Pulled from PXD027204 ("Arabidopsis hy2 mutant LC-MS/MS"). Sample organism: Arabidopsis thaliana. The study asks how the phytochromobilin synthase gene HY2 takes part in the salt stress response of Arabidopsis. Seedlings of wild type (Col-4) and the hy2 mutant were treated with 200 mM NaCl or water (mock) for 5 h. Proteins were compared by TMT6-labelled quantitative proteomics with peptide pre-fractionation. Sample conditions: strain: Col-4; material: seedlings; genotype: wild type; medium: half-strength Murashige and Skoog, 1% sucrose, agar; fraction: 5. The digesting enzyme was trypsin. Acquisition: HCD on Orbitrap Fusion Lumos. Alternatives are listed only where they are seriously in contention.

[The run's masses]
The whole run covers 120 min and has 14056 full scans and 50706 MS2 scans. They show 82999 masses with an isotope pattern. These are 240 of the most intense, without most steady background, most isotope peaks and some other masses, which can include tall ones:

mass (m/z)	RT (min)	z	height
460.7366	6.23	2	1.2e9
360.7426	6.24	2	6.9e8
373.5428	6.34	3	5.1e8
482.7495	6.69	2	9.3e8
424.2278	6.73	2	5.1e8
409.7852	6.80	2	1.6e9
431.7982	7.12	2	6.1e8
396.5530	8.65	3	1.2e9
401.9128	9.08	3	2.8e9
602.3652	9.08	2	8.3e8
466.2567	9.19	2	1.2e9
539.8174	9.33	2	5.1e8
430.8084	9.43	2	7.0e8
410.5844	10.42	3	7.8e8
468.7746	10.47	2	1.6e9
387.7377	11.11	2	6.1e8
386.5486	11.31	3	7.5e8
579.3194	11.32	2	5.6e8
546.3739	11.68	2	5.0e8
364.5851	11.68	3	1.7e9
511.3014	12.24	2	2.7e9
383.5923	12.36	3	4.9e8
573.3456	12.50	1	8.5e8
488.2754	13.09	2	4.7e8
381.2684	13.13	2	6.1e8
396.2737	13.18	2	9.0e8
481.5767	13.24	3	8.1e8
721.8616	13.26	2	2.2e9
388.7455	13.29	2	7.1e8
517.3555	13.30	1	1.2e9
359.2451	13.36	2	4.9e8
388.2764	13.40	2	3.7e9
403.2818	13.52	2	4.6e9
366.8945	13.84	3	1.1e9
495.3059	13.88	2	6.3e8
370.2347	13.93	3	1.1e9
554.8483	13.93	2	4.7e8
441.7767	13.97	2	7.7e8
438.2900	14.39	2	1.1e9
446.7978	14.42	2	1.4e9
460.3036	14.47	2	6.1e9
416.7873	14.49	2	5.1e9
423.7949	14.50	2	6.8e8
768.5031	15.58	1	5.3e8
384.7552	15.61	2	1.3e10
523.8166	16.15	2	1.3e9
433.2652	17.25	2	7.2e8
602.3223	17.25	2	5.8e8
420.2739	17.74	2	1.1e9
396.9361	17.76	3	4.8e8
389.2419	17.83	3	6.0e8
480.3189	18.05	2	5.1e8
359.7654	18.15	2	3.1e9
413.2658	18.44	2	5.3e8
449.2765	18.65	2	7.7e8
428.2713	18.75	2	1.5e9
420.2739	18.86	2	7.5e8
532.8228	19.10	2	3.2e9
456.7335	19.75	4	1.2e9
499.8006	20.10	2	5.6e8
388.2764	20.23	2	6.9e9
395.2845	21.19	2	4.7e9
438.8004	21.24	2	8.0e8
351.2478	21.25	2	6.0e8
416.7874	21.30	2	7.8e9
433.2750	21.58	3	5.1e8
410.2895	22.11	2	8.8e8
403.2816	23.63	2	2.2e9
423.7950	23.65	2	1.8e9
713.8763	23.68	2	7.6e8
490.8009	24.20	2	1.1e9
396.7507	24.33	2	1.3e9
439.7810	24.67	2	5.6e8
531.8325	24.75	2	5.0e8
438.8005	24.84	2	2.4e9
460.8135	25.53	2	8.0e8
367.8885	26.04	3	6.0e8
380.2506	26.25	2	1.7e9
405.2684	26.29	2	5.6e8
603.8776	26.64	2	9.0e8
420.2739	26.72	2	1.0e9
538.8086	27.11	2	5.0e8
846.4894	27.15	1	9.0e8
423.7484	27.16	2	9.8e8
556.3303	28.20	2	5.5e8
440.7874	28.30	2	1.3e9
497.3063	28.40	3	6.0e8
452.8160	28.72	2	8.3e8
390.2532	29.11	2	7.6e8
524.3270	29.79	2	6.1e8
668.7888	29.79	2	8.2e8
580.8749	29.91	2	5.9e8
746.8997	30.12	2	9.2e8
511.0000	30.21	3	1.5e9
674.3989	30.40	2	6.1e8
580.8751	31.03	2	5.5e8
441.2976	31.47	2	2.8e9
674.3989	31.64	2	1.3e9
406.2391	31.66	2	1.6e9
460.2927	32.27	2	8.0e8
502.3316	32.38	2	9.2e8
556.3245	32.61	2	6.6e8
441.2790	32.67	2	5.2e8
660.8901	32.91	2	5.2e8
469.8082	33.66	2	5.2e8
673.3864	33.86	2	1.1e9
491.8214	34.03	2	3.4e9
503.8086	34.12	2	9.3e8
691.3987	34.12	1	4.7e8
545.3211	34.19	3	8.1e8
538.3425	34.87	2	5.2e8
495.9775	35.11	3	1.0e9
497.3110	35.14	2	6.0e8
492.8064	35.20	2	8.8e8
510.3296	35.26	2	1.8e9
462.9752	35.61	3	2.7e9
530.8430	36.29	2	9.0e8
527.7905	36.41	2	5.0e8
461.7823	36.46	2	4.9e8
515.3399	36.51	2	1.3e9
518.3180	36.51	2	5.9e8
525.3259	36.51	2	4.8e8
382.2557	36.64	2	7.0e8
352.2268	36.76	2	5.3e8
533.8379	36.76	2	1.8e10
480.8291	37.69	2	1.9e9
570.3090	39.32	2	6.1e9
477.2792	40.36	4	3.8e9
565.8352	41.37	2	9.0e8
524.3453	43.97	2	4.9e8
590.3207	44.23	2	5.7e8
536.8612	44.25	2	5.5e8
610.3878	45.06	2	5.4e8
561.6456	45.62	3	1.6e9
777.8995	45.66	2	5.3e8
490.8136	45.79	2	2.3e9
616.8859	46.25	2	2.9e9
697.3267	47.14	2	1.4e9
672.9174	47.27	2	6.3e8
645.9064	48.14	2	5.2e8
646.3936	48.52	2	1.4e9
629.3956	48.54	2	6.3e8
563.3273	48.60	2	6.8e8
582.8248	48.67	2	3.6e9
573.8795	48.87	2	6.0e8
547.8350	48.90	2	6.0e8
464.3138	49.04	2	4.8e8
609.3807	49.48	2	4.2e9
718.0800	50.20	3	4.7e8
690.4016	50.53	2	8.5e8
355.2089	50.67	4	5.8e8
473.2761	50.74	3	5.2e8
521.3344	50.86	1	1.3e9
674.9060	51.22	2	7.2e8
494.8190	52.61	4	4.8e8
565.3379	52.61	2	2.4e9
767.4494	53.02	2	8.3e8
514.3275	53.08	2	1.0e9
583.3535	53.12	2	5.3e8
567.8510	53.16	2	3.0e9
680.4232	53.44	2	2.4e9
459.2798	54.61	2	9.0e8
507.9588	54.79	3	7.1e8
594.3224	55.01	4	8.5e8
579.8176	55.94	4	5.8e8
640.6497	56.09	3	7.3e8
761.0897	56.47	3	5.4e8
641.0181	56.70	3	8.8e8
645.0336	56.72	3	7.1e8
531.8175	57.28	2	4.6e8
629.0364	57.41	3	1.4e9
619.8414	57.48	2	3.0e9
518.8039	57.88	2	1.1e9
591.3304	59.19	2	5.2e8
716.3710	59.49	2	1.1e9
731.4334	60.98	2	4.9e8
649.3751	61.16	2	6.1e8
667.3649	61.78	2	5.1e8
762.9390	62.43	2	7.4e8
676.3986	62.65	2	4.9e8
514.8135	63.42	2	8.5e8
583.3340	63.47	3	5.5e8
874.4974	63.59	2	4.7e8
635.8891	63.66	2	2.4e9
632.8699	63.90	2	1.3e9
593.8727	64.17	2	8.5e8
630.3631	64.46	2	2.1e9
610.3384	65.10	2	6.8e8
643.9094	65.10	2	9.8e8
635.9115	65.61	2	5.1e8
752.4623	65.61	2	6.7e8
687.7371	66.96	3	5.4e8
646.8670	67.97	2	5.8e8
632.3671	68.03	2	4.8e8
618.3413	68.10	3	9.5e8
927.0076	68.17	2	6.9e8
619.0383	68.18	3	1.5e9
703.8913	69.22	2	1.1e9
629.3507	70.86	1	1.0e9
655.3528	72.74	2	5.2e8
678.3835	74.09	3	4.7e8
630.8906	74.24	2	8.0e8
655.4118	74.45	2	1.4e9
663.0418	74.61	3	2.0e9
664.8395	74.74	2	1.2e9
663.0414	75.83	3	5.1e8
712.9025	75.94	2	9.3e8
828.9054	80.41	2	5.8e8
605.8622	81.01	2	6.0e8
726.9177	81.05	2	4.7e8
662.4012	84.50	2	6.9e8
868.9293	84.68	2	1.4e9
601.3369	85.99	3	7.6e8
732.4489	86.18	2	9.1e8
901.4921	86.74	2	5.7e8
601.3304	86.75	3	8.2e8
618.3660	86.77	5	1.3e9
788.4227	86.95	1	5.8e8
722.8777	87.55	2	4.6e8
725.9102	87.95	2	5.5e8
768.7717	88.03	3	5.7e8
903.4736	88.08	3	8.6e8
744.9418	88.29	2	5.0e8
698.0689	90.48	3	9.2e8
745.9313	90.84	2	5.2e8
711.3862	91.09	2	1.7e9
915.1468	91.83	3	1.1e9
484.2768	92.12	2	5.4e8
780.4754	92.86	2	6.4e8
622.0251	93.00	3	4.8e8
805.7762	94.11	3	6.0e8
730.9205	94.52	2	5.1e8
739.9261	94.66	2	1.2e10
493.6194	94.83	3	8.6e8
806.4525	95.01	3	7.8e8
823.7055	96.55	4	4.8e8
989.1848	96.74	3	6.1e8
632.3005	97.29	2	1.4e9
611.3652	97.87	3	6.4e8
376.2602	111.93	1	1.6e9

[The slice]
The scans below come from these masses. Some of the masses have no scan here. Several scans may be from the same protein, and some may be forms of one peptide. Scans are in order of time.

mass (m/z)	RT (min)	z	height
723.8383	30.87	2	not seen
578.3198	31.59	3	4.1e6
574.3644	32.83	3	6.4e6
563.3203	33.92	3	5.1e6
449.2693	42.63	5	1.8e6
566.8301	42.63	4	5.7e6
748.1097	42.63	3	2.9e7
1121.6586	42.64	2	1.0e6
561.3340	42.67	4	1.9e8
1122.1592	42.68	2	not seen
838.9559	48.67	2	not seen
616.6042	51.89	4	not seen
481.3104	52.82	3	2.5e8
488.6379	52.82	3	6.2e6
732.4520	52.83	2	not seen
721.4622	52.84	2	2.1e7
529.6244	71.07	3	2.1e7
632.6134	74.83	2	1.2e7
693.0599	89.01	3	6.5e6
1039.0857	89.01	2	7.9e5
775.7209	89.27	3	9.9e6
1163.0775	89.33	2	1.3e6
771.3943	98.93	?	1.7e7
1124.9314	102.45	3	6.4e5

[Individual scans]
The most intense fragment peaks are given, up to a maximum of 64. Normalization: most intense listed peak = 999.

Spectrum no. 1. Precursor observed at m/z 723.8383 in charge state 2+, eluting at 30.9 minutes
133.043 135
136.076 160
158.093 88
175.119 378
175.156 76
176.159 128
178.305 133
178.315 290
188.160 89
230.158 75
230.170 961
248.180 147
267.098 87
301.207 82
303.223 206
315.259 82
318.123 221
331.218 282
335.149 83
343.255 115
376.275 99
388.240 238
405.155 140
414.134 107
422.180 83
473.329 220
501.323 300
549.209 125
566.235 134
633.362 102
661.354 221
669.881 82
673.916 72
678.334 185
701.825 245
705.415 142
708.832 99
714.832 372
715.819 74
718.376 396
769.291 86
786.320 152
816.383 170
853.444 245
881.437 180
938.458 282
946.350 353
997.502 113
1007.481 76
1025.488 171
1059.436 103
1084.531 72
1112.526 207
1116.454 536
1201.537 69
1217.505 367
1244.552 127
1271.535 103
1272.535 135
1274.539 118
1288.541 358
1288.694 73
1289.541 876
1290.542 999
Assignment: [TMT6plex]-TGLC[Carbamidomethyl]GYGSSC[Carbamidomethyl]R
ID confidence: 99%
Fragment matches:
mz,ion
175.119,y1+
335.149,y2+
422.180,y3+
566.235,y5+
786.320,y7+
946.350,y8+
1059.436,y9+
1116.454,y10+
331.218,b1+
388.240,b2+
501.323,b3+
661.354,b4+
718.376,b5+
881.437,b6+
938.458,b7+
1025.488,b8+
1112.526,b9+
158.093,y1-NH3+
318.123,y2-NH3+
405.155,y3-NH3+
549.209,y5-NH3+
769.291,y7-NH3+
1007.481,b8-H2O+
303.223,a1+
473.329,a3+
633.362,a4+
853.444,a6+
997.502,a8+
1084.531,a9+
714.832,parent-H2O++
133.043,C(cam) immonium
136.076,Y immonium
230.170,cleaved tag

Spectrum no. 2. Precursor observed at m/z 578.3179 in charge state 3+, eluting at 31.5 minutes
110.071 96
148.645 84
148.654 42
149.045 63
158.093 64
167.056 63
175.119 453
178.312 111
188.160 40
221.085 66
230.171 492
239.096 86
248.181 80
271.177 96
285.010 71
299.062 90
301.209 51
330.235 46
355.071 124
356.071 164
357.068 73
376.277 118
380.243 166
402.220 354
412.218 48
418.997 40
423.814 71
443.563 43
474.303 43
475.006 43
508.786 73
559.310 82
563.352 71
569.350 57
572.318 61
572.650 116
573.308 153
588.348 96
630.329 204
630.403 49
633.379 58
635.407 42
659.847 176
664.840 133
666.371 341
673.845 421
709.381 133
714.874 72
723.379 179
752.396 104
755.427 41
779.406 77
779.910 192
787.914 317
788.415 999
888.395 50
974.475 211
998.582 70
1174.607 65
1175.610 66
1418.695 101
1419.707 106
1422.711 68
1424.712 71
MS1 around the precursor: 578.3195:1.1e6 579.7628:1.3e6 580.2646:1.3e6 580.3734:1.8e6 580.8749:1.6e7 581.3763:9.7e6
Assignment: [TMT6plex]-GDK[TMT6plex]PC[Carbamidomethyl]ENSVLR
ID confidence: 99%
Fragment matches:
mz,ion
175.119,y1+
474.303,y4+
588.348,y5+
974.475,y8+
666.371,y9++
402.220,b2+
380.243,b3++
508.786,b5++
573.308,b6++
630.329,b7++
673.845,b8++
723.379,b9++
158.093,y1-NH3+
271.177,y2-NH3+
664.840,b8-H2O++
572.318,parent-H2O+++
572.650,parent-NH3+++
230.171,cleaved tag

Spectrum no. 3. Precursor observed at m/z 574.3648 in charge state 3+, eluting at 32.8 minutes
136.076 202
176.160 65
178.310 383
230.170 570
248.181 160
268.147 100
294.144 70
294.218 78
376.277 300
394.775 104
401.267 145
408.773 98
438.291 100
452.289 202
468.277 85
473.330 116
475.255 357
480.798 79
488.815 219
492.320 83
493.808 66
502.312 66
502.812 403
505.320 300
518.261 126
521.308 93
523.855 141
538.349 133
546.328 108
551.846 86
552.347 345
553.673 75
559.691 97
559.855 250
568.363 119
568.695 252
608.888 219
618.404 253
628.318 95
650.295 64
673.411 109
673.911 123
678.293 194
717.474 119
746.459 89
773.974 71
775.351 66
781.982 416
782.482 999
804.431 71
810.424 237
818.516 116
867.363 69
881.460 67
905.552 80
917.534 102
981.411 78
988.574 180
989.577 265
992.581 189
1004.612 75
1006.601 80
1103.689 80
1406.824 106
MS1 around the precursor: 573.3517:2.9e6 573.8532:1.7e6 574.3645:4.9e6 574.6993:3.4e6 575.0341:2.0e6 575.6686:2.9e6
Assignment: [TMT6plex]-K[TMT6plex]QTSTVIEK[TMT6plex]
ID confidence: 99%
Fragment matches:
mz,ion
376.277,y1+
505.320,y2+
618.404,y3+
717.474,y4+
818.516,y5+
905.552,y6+
1006.601,y7+
294.218,b1++
408.773,b3++
452.289,b4++
1004.612,b5+
502.812,b5++
1103.689,b6+
552.347,b6++
608.888,b7++
673.411,b8++
989.577,y7-NH3+
493.808,b5-H2O++
568.363,parent-H2O+++
568.695,parent-NH3+++
230.170,cleaved tag
673.911,b8++ iso1

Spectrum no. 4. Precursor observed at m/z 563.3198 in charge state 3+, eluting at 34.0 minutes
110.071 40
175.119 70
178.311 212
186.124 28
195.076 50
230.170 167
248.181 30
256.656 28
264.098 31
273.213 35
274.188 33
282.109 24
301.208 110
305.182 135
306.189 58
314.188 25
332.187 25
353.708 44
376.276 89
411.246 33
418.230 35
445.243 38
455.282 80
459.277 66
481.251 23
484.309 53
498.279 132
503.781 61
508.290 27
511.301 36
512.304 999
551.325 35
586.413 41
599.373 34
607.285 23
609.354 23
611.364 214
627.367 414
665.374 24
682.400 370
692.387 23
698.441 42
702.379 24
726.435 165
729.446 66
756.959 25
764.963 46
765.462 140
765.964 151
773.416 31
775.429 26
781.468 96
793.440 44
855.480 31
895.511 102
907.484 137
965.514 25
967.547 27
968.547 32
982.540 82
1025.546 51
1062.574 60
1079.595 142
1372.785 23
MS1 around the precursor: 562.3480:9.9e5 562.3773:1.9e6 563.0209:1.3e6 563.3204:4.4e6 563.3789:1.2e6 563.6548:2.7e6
Assignment: [TMT6plex]-APGGPPSNVAISHVR
ID confidence: 99%
Fragment matches:
mz,ion
175.119,y1+
274.188,y2+
411.246,y3+
498.279,y4+
611.364,y5+
306.189,y5++
682.400,y6+
781.468,y7+
895.511,y8+
982.540,y9+
1079.595,y10+
301.208,b1+
455.282,b3+
512.304,b4+
609.354,b5+
793.440,b7+
907.484,b8+
481.251,y4-NH3+
665.374,y6-NH3+
965.514,y9-NH3+
1062.574,y10-NH3+
775.429,b7-H2O+
273.213,a1+
484.309,a4+
110.071,H immonium
230.170,cleaved tag

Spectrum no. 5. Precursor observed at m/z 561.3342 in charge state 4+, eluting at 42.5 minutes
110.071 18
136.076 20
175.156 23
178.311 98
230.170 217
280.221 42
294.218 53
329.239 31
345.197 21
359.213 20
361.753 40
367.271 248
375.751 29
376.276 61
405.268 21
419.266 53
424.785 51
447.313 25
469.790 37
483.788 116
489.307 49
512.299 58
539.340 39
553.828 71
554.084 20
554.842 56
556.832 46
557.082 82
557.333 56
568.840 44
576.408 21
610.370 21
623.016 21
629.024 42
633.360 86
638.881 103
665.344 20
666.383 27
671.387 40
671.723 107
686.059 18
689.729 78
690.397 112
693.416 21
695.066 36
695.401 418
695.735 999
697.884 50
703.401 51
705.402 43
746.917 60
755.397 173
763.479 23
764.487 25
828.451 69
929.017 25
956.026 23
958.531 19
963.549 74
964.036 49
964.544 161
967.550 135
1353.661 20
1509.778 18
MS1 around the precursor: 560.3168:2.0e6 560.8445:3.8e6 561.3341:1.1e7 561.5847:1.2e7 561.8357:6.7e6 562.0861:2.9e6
Assignment: [TMT6plex]-K[TMT6plex]YSEGLEEDK[TMT6plex]K[TMT6plex]
ID confidence: 99%
Fragment matches:
mz,ion
376.276,y1+
367.271,y2++
424.785,y3++
489.307,y4++
553.828,y5++
610.370,y6++
638.881,y7++
703.401,y8++
746.917,y9++
828.451,y10++
294.218,b1++
375.751,b2++
419.266,b3++
483.788,b4++
512.299,b5++
568.840,b6++
633.360,b7++
697.884,b8++
1509.778,b9+
755.397,b9++
623.016,b10+++
556.832,parent-H2O++++
557.082,parent-NH3++++
136.076,Y immonium
230.170,cleaved tag
557.333,parent-NH3++++ iso1

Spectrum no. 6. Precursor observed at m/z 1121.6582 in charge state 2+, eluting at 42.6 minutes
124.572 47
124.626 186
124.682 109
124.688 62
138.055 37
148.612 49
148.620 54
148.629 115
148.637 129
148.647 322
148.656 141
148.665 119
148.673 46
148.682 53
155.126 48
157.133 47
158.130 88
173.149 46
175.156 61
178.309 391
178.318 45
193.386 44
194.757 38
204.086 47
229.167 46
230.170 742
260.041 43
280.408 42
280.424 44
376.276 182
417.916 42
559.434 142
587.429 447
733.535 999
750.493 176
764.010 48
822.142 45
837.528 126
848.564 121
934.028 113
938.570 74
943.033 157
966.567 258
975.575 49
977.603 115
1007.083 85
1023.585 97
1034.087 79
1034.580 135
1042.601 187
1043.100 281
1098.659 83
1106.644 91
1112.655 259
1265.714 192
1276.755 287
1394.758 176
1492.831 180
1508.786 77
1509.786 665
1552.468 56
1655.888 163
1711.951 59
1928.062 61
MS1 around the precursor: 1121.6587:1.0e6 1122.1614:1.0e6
Assignment: [TMT6plex]-K[TMT6plex]YSEGLEEDK[TMT6plex]K[TMT6plex]
ID confidence: 99%
Fragment matches:
mz,ion
376.276,y1+
733.535,y2+
848.564,y3+
977.603,y4+
1106.644,y5+
1276.755,y7+
1492.831,y9+
1655.888,y10+
587.429,b1+
750.493,b2+
837.528,b3+
966.567,b4+
1023.585,b5+
1265.714,b7+
1394.758,b8+
1509.786,b9+
934.028,b10++
559.434,a1+
938.570,a4+
1112.655,parent-H2O++
230.170,cleaved tag

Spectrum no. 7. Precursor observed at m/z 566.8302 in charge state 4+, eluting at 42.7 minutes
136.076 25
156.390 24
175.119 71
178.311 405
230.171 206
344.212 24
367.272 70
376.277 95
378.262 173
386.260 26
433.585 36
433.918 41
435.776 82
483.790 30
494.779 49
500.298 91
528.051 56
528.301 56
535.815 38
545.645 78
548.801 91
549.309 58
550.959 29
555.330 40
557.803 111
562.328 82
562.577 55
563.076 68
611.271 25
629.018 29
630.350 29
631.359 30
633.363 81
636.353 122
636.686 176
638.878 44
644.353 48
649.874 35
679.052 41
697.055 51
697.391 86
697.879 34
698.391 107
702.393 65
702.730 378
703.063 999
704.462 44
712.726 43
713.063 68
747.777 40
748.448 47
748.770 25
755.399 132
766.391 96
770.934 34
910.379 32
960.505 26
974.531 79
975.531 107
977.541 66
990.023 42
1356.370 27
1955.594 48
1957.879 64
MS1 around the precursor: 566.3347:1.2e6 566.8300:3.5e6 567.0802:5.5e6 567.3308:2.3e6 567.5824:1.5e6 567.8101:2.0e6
Assignment: [TMT6plex]-K[TMT6plex]YSEGLEEDK[TMT6plex]K[TMT6plex] and a sodium ion in place of a proton (+21.982 Da), position not fixed by the fragments
ID confidence: 40%
Fragment matches:
mz,ion
376.277,y1+
367.272,y2++
435.776,y3++
500.298,y4++
649.874,y7++
433.585,y7+++
483.790,b4++
633.363,b7++
697.879,b8++
766.391,b9++
630.350,b10+++
562.328,parent-H2O++++
562.577,parent-NH3++++
136.076,Y immonium
230.171,cleaved tag
433.918,y7+++ iso1

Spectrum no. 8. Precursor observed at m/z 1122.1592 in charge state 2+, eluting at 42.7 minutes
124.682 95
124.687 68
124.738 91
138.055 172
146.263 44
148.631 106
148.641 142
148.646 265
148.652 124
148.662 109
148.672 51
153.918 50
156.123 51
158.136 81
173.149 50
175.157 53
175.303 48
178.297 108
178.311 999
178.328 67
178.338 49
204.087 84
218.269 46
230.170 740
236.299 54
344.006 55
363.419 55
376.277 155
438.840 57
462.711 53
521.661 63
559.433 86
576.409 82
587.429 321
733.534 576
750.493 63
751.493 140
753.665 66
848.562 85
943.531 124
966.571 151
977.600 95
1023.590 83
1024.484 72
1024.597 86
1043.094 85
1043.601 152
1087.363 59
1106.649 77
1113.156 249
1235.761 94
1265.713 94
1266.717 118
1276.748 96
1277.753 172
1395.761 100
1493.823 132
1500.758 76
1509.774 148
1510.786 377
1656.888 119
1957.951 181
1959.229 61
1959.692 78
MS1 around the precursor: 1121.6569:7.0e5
Assignment: [TMT6plex]-K[TMT6plex]YSEGLEEDK[TMT6plex]K[TMT6plex] with an M+1 precursor
ID confidence: 99%
Fragment matches:
mz,ion
376.277,y1+
733.534,y2+
848.562,y3+
977.600,y4+
1106.649,y5+
1276.748,y7+
587.429,b1+
750.493,b2+
966.571,b4+
1023.590,b5+
1265.713,b7+
1509.774,b9+
559.433,a1+
1113.156,parent-NH3++
230.170,cleaved tag
751.493,b2+ iso1
1024.597,b5+ iso1
1266.717,b7+ iso1
1277.753,y7+ iso1
1510.786,b9+ iso1

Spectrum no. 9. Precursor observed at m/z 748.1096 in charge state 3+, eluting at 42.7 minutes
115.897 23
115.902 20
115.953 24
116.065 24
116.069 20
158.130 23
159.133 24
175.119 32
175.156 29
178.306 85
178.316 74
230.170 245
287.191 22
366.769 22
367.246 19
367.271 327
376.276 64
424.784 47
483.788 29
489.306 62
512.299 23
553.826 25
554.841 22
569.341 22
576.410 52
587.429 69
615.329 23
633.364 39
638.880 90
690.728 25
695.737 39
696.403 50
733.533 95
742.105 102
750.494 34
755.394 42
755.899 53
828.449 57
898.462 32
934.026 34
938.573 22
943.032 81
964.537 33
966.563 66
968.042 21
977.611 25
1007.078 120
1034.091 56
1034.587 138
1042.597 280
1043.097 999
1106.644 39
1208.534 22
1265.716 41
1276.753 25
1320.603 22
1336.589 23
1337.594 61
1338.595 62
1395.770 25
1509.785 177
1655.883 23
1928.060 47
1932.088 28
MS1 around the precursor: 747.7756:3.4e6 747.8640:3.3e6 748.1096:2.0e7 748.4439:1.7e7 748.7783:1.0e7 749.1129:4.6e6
Same neutral mass as scan 5, in a different charge state and at about the same time. Shared peaks include scan 5's b9++, y1+, y2++, y3++, y4++, y5++, y7++ and y10++.
Assignment: [TMT6plex]-K[TMT6plex]YSEGLEEDK[TMT6plex]K[TMT6plex]
ID confidence: 99%
Fragment matches:
mz,ion
376.276,y1+
733.533,y2+
367.271,y2++
424.784,y3++
977.611,y4+
489.306,y4++
1106.644,y5+
553.826,y5++
1276.753,y7+
638.880,y7++
1655.883,y10+
828.449,y10++
587.429,b1+
750.494,b2+
966.563,b4+
483.788,b4++
512.299,b5++
1265.716,b7+
633.364,b7++
1509.785,b9+
755.394,b9++
934.026,b10++
938.573,a4+
742.105,parent-H2O+++
230.170,cleaved tag
755.899,b9++ iso1
Further peaks fit a co-eluting peptide: [TMT6plex]-GPSGSPWYGSDR (2+, m/z 747.86): y1+ 175.119, b5+ 615.329, b7+ 898.462, y11+ 1208.534, b11+ 1320.603

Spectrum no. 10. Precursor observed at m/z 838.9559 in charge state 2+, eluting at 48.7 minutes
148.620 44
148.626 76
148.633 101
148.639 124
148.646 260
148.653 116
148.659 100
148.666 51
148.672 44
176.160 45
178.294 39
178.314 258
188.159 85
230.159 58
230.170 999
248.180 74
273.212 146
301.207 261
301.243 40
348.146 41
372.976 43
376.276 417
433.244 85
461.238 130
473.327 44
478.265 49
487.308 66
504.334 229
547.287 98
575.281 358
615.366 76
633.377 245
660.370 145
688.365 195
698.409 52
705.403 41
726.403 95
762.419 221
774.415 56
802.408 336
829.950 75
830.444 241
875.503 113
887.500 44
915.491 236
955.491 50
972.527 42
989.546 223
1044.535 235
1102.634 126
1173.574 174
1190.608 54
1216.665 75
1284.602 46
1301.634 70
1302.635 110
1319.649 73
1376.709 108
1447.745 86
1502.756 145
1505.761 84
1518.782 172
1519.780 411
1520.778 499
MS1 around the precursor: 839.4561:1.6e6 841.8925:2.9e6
Assignment: [TMT6plex]-AC[Carbamidomethyl]NLNLEEQK[TMT6plex]
ID confidence: 99%
Fragment matches:
mz,ion
376.276,y1+
504.334,y2+
633.377,y3+
762.419,y4+
875.503,y5+
989.546,y6+
1102.634,y7+
1216.665,y8+
1376.709,y9+
301.207,b1+
461.238,b2+
575.281,b3+
688.365,b4+
802.408,b5+
915.491,b6+
1044.535,b7+
1173.574,b8+
1301.634,b9+
487.308,y2-NH3+
615.366,y3-H2O+
972.527,y6-NH3+
1284.602,b9-NH3+
273.212,a1+
433.244,a2+
547.287,a3+
660.370,a4+
774.415,a5+
887.500,a6+
829.950,parent-H2O++
830.444,parent-NH3++
230.170,cleaved tag
1302.635,b9+ iso1

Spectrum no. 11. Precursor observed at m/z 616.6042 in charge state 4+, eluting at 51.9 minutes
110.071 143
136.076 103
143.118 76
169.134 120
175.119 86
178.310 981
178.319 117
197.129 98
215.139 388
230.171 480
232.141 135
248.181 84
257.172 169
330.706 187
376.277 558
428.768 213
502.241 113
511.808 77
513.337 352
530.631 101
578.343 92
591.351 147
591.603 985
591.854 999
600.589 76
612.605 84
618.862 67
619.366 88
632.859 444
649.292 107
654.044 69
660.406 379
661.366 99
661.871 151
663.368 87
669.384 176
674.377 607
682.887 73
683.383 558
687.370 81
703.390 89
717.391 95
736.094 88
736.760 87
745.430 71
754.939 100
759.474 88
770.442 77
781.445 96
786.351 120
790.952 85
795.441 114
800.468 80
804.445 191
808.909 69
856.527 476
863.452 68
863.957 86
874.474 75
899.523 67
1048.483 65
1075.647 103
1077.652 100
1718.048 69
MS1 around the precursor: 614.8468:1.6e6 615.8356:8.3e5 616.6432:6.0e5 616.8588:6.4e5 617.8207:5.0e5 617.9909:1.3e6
Assignment: no reliable match

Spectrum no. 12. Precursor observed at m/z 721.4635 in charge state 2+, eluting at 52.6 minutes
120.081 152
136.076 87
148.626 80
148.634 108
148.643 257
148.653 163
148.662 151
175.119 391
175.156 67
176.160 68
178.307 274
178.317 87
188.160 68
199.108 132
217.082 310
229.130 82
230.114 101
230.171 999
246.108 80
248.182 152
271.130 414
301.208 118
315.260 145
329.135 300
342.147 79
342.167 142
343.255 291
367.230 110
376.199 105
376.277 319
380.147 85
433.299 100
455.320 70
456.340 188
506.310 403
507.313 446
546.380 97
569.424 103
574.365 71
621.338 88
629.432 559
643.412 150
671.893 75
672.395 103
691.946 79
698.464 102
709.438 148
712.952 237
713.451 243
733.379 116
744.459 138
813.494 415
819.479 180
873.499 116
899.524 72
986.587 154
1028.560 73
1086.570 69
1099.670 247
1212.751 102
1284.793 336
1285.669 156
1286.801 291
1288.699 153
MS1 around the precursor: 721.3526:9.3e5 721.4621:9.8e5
Assignment: [TMT6plex]-LLIEDK[TMT6plex]PR
ID confidence: 99%
Fragment matches:
mz,ion
175.119,y1+
629.432,y3+
744.459,y4+
873.499,y5+
986.587,y6+
1099.670,y7+
343.255,b1+
456.340,b2+
569.424,b3+
698.464,b4+
813.494,b5+
315.260,a1+
712.952,parent-NH3++
230.171,cleaved tag
713.451,parent-NH3++ iso1

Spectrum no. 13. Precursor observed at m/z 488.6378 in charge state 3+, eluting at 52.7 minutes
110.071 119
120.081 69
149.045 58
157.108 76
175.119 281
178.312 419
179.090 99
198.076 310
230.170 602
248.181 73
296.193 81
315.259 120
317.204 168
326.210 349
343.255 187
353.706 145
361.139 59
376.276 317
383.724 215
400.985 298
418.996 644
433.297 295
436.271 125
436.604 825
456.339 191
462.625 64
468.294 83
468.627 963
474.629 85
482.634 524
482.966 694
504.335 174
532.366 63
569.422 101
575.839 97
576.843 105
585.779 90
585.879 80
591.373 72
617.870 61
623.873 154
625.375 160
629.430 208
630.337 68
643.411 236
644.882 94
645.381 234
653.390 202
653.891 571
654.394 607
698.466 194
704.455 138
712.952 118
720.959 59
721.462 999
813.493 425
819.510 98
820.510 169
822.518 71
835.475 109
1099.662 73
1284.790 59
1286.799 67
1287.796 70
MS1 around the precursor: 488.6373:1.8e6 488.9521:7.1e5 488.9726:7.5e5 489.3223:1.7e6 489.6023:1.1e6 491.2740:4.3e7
Against scan 12, the neutral mass is about 21.98 Da heavier. Recurring here: that scan's b1+, b2+, b3+, b4+, y1+ and y3+. Moved by the same mass: scan 12's b5+ to 835.475.
Assignment: [TMT6plex]-LLIEDK[TMT6plex]PR and a sodium ion in place of a proton (+21.982 Da), position not fixed by the fragments
ID confidence: 75%
Fragment matches:
mz,ion
175.119,y1+
629.430,y3+
383.724,y4++
343.255,b1+
456.339,b2+
569.422,b3+
698.466,b4+
835.475,b5+
157.108,y1-H2O+
315.259,a1+
482.634,parent-H2O+++
482.966,parent-NH3+++
230.170,cleaved tag

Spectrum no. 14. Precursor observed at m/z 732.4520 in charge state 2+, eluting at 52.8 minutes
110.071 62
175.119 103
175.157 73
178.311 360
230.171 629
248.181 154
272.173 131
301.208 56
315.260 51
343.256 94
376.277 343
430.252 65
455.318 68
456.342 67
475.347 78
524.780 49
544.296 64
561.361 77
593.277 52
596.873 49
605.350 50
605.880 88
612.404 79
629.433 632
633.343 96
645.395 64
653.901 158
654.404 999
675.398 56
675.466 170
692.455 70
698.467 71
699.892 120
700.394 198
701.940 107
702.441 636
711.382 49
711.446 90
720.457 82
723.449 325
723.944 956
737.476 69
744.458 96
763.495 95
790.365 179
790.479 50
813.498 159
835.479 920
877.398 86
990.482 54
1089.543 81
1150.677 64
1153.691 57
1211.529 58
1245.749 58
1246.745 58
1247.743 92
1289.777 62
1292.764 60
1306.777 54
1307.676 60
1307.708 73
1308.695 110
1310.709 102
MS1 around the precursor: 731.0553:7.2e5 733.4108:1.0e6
Against scan 12, this peptide measures about 21.98 Da heavier. Recurring here: scan 12's b1+, b2+, y1+, y3+ and y4+. Shifted by that mass: that scan's b4+ to 720.457, b5+ to 835.479.
Assignment: [TMT6plex]-LLIEDK[TMT6plex]PR and a sodium ion in place of a proton (+21.982 Da), position not fixed by the fragments
ID confidence: 90%
Fragment matches:
mz,ion
175.119,y1+
272.173,y2+
629.433,y3+
744.458,y4+
343.256,b1+
456.342,b2+
720.457,b4+
835.479,b5+
596.873,b6++
1289.777,b7+
645.395,b7++
612.404,y3-NH3+
702.441,b4-H2O+
315.260,a1+
692.455,a4+
723.449,parent-H2O++
723.944,parent-NH3++
455.318,internal K[TMT6plex]P
230.171,cleaved tag

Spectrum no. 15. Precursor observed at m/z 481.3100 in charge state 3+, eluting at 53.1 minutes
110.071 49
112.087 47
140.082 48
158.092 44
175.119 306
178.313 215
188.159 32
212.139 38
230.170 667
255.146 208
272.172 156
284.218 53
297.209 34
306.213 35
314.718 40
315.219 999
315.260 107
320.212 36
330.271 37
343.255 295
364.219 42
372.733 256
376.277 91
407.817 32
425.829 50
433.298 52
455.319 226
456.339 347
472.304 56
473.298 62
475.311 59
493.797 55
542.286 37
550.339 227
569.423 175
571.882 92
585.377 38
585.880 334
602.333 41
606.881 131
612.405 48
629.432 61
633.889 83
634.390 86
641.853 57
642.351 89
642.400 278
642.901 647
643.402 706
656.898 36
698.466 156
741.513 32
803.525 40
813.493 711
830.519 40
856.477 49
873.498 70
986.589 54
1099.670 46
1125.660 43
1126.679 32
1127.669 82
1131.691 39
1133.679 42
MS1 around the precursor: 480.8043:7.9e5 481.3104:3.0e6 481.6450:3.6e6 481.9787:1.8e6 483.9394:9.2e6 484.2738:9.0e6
Same neutral mass as scan 12, at another charge and at about the same time. Shared peaks include scan 12's b3+, b4+, b5+, y1+, y3+, y5+, y6+ and y7+.
Assignment: [TMT6plex]-LLIEDK[TMT6plex]PR
ID confidence: 99%
Fragment matches:
mz,ion
175.119,y1+
272.172,y2+
629.432,y3+
315.219,y3++
372.733,y4++
873.498,y5+
986.589,y6+
493.797,y6++
1099.670,y7+
550.339,y7++
343.255,b1+
456.339,b2+
569.423,b3+
698.466,b4+
813.493,b5+
585.880,b6++
158.092,y1-NH3+
255.146,y2-NH3+
612.405,y3-NH3+
364.219,y4-NH3++
856.477,y5-NH3+
315.260,a1+
475.311,parent-H2O+++
455.319,internal K[TMT6plex]P
602.333,internal EDK[TMT6plex]
112.087,R-NH3 immonium
230.170,cleaved tag

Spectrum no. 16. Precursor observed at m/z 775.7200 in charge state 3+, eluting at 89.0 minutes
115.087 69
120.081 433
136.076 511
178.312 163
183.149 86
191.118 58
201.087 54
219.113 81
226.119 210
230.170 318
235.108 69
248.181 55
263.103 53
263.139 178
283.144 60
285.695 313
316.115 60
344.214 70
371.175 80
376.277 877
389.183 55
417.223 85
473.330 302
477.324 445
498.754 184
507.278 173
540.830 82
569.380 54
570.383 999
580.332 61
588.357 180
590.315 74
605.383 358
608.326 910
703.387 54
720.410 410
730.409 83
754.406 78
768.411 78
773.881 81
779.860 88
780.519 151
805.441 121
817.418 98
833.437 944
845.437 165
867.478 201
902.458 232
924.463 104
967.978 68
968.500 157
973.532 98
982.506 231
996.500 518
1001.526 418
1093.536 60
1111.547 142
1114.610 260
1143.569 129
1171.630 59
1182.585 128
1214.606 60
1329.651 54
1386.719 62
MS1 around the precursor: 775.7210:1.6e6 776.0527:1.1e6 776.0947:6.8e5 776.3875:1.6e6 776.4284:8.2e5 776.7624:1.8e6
Assignment: [TMT6plex]-NYTPQYFAEDFDQTK[TMT6plex]
ID confidence: 99%
Fragment matches:
mz,ion
376.277,y1+
477.324,y2+
605.383,y3+
720.410,y4+
867.478,y5+
982.506,y6+
1111.547,y7+
1182.585,y8+
1329.651,y9+
344.214,b1+
507.278,b2+
608.326,b3+
833.437,b5+
996.500,b6+
1143.569,b7+
1214.606,b8+
588.357,y3-NH3+
703.387,y4-NH3+
1093.536,y7-H2O+
590.315,b3-H2O+
580.332,a3+
805.441,a5+
968.500,a6+
191.118,internal FA-CO
201.087,internal AE
219.113,internal FA
226.119,internal PQ
235.108,internal DF-CO
263.103,internal DF
316.115,internal AED
389.183,internal PQY
120.081,F immonium
136.076,Y immonium
230.170,cleaved tag
Further peaks fit a co-eluting peptide: [TMT6plex]-VSWQDGVLGTNC[Carbamidomethyl]PIPPK[TMT6plex] (3+, m/z 776.09): y2+ 473.330, y3+ 570.383, b4+ 730.409, y5+ 780.519, b5+ 845.437, b6+ 902.458, b7+ 1001.526, b8+ 1114.610, b9+ 1171.630, b11+ 1386.719

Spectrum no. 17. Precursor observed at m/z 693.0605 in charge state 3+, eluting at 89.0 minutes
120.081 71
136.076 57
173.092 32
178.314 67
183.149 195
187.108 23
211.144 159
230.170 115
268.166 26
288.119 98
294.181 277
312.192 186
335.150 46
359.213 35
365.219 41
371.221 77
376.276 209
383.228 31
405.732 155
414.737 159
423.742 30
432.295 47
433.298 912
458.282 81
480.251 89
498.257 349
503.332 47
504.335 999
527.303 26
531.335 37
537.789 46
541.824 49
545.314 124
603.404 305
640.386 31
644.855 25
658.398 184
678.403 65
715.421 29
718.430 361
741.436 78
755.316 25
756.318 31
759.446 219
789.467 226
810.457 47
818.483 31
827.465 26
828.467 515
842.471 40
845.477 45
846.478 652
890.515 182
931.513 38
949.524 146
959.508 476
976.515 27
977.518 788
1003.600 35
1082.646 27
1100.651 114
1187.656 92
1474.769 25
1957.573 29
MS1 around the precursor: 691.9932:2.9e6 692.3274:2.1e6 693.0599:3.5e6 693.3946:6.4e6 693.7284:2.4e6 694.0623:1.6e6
Assignment: [TMT6plex]-EVSLTSMPLTADVAGK[TMT6plex]
ID confidence: 99%
Fragment matches:
mz,ion
376.276,y1+
433.298,y2+
504.335,y3+
603.404,y4+
718.430,y5+
789.467,y6+
890.515,y7+
1003.600,y8+
1100.651,y9+
359.213,b1+
458.282,b2+
545.314,b3+
658.398,b4+
759.446,b5+
846.478,b6+
977.518,b7+
1187.656,b9+
1474.769,b12+
1082.646,y9-H2O+
541.824,y9-H2O++
527.303,b3-H2O+
640.386,b4-H2O+
741.436,b5-H2O+
828.467,b6-H2O+
959.508,b7-H2O+
818.483,a6+
949.524,a7+
173.092,internal TA
183.149,internal PL-CO
187.108,internal VS
211.144,internal PL
288.119,internal TAD
294.181,internal PLT-H2O
312.192,internal PLT
383.228,internal PLTA
498.257,internal PLTAD
230.170,cleaved tag

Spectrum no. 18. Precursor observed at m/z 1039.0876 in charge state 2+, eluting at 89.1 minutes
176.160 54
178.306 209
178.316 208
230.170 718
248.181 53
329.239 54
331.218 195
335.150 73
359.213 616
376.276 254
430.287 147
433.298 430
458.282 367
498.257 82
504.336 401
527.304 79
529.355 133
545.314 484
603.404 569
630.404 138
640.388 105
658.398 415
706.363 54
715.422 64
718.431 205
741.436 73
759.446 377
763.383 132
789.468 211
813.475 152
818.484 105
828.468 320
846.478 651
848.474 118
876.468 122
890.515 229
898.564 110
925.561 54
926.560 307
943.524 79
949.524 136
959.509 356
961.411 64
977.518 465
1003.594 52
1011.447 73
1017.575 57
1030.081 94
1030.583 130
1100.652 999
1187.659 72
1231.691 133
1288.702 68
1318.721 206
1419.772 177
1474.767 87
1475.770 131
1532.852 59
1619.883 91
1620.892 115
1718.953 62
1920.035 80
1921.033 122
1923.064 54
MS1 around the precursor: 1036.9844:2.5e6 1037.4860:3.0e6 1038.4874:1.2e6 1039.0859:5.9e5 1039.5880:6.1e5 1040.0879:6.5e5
The same neutral mass as scan 17, at another charge and at about the same time. Shared peaks include scan 17's y2+, y3+, y4+, y5+, y6+, y7+, y8+ and y9+.
Assignment: [TMT6plex]-EVSLTSMPLTADVAGK[TMT6plex]
ID confidence: 99%
Fragment matches:
mz,ion
376.276,y1+
433.298,y2+
504.336,y3+
603.404,y4+
718.431,y5+
789.468,y6+
890.515,y7+
1003.594,y8+
1100.652,y9+
1231.691,y10+
1318.721,y11+
1419.772,y12+
1532.852,y13+
1619.883,y14+
1718.953,y15+
359.213,b1+
458.282,b2+
545.314,b3+
658.398,b4+
759.446,b5+
846.478,b6+
977.518,b7+
1187.659,b9+
1288.702,b10+
1474.767,b12+
527.304,b3-H2O+
640.388,b4-H2O+
741.436,b5-H2O+
828.468,b6-H2O+
959.509,b7-H2O+
331.218,a1+
430.287,a2+
630.404,a4+
818.484,a6+
949.524,a7+
1030.081,parent-H2O++
498.257,internal PLTAD
230.170,cleaved tag
1030.583,parent-H2O++ iso1
1475.770,b12+ iso1
1620.892,y14+ iso1

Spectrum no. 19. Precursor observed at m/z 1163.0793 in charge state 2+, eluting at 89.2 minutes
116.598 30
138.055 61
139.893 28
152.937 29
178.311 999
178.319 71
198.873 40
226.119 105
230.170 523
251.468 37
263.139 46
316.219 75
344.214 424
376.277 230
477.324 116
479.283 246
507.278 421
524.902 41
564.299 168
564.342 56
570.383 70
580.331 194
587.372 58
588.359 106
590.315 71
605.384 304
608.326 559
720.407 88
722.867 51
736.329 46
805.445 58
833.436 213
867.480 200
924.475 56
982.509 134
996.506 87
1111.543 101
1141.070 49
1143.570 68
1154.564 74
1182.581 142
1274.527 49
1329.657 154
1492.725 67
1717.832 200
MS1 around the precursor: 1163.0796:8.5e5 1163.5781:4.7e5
Same neutral mass as scan 16, at another charge and at about the same time. The peaks in common include that scan's y2+, y3+, y4+, y5+, y6+, y7+, y8+ and y9+.
Assignment: [TMT6plex]-NYTPQYFAEDFDQTK[TMT6plex]
ID confidence: 99%
Fragment matches:
mz,ion
376.277,y1+
477.324,y2+
605.384,y3+
720.407,y4+
867.480,y5+
982.509,y6+
1111.543,y7+
1182.581,y8+
1329.657,y9+
1492.725,y10+
1717.832,y12+
344.214,b1+
507.278,b2+
608.326,b3+
833.436,b5+
996.506,b6+
1143.570,b7+
587.372,y3-H2O+
588.359,y3-NH3+
590.315,b3-H2O+
316.219,a1+
479.283,a2+
580.331,a3+
805.445,a5+
1154.564,parent-NH3++
226.119,internal PQ
736.329,internal PQYFAE
230.170,cleaved tag

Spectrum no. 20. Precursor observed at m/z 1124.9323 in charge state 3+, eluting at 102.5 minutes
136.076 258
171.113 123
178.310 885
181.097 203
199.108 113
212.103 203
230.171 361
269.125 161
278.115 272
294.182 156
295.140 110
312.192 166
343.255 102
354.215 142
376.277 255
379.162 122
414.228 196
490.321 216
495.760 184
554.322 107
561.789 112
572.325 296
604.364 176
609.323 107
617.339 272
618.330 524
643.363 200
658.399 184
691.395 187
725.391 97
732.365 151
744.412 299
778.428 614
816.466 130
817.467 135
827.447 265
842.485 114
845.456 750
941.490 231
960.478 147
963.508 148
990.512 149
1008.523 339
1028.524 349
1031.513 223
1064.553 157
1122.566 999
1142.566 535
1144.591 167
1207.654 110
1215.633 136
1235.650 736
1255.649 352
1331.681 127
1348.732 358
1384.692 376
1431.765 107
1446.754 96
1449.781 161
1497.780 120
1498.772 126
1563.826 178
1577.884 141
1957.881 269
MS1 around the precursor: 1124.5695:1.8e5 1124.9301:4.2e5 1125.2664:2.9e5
Assignment: [TMT6plex]-NLDATTYNLITNPTLLEINSYSSNNK[TMT6plex] with an M+1 precursor
ID confidence: 98%
Fragment matches:
mz,ion
376.277,y1+
490.321,y2+
604.364,y3+
691.395,y4+
778.428,y5+
941.490,y6+
1028.524,y7+
1142.566,y8+
1255.649,y9+
1384.692,y10+
1497.780,y11+
572.325,b3+
643.363,b4+
744.412,b5+
845.456,b6+
1008.523,b7+
1122.566,b8+
1235.650,b9+
1348.732,b10+
1449.781,b11+
1563.826,b12+
827.447,b6-H2O+
990.512,b7-H2O+
1431.765,b11-H2O+
817.467,a6+
1207.654,a9+
171.113,internal PT-CO
181.097,internal PT-H2O
199.108,internal PT
212.103,internal NP
278.115,internal YN
294.182,internal PTL-H2O
312.192,internal PTL
379.162,internal TYN
554.322,internal PTLLE
136.076,Y immonium
230.171,cleaved tag
1498.772,y11+ iso1

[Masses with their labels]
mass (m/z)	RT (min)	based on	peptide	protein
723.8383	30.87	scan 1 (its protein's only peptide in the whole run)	[TMT6plex]-TGLC[Carbamidomethyl]GYGSSC[Carbamidomethyl]R	At1g04990 (rests on one peptide)
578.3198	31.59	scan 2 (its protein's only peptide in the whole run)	[TMT6plex]-GDK[TMT6plex]PC[Carbamidomethyl]ENSVLR	CSN6B (rests on one peptide)
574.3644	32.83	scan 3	[TMT6plex]-K[TMT6plex]QTSTVIEK[TMT6plex]	FLN1
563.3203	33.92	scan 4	[TMT6plex]-APGGPPSNVAISHVR	FLN1
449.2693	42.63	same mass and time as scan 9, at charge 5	[TMT6plex]-K[TMT6plex]YSEGLEEDK[TMT6plex]K[TMT6plex]	rps3
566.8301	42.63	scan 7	[TMT6plex]-K[TMT6plex]YSEGLEEDK[TMT6plex]K[TMT6plex] with a sodium ion in place of a proton (+21.982 Da); the site is not settled (only a guess)	rps3, if the peptide is right
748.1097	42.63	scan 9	[TMT6plex]-K[TMT6plex]YSEGLEEDK[TMT6plex]K[TMT6plex]	rps3
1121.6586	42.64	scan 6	[TMT6plex]-K[TMT6plex]YSEGLEEDK[TMT6plex]K[TMT6plex]	rps3
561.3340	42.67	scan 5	[TMT6plex]-K[TMT6plex]YSEGLEEDK[TMT6plex]K[TMT6plex]	rps3
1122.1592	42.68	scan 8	[TMT6plex]-K[TMT6plex]YSEGLEEDK[TMT6plex]K[TMT6plex] with an M+1 precursor	rps3
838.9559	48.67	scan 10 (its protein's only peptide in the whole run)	[TMT6plex]-AC[Carbamidomethyl]NLNLEEQK[TMT6plex]	Alpha-galactosidase (Q9LIN8) (rests on one peptide)
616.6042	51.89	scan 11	unlabelled	-
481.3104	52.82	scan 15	[TMT6plex]-LLIEDK[TMT6plex]PR	rps3
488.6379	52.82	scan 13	[TMT6plex]-LLIEDK[TMT6plex]PR with a sodium ion in place of a proton (+21.982 Da); the site is not settled (uncertain)	rps3, if the peptide is right
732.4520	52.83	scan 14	[TMT6plex]-LLIEDK[TMT6plex]PR and a sodium ion in place of a proton (+21.982 Da), position not fixed by the fragments	rps3
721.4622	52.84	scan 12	[TMT6plex]-LLIEDK[TMT6plex]PR	rps3
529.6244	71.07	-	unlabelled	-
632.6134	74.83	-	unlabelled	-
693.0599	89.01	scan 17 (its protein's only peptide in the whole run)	[TMT6plex]-EVSLTSMPLTADVAGK[TMT6plex]	ECHIA (rests on one peptide)
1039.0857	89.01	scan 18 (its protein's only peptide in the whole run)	[TMT6plex]-EVSLTSMPLTADVAGK[TMT6plex]	ECHIA (rests on one peptide)
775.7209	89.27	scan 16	[TMT6plex]-NYTPQYFAEDFDQTK[TMT6plex]	FLN1
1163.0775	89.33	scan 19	[TMT6plex]-NYTPQYFAEDFDQTK[TMT6plex]	FLN1
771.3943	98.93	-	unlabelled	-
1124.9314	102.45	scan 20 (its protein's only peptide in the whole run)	[TMT6plex]-NLDATTYNLITNPTLLEINSYSSNNK[TMT6plex] with an M+1 precursor	Alpha-galactosidase (Q9LIN8) (rests on one peptide)

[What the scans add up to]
- Scans 3, 4, 16 and 19: 3 peptides of Fructokinase-like 1, chloroplastic (FLN1, Q9M394). These scans cover residues 66-74, 146-160 and 327-341 of its 471 residues.
- Scans 5, 6, 8, 9, 12, 14 and 15: 2 peptides of Small ribosomal subunit protein uS3c (rps3, P56798). These scans cover residues 28-38 and 83-90 of its 218 residues. Scans 7 and 13 may belong here too.
- Scans 10 and 20: 2 peptides of Alpha-galactosidase (Q9LIN8). These scans cover residues 339-348 and 369-394 of its 676 residues.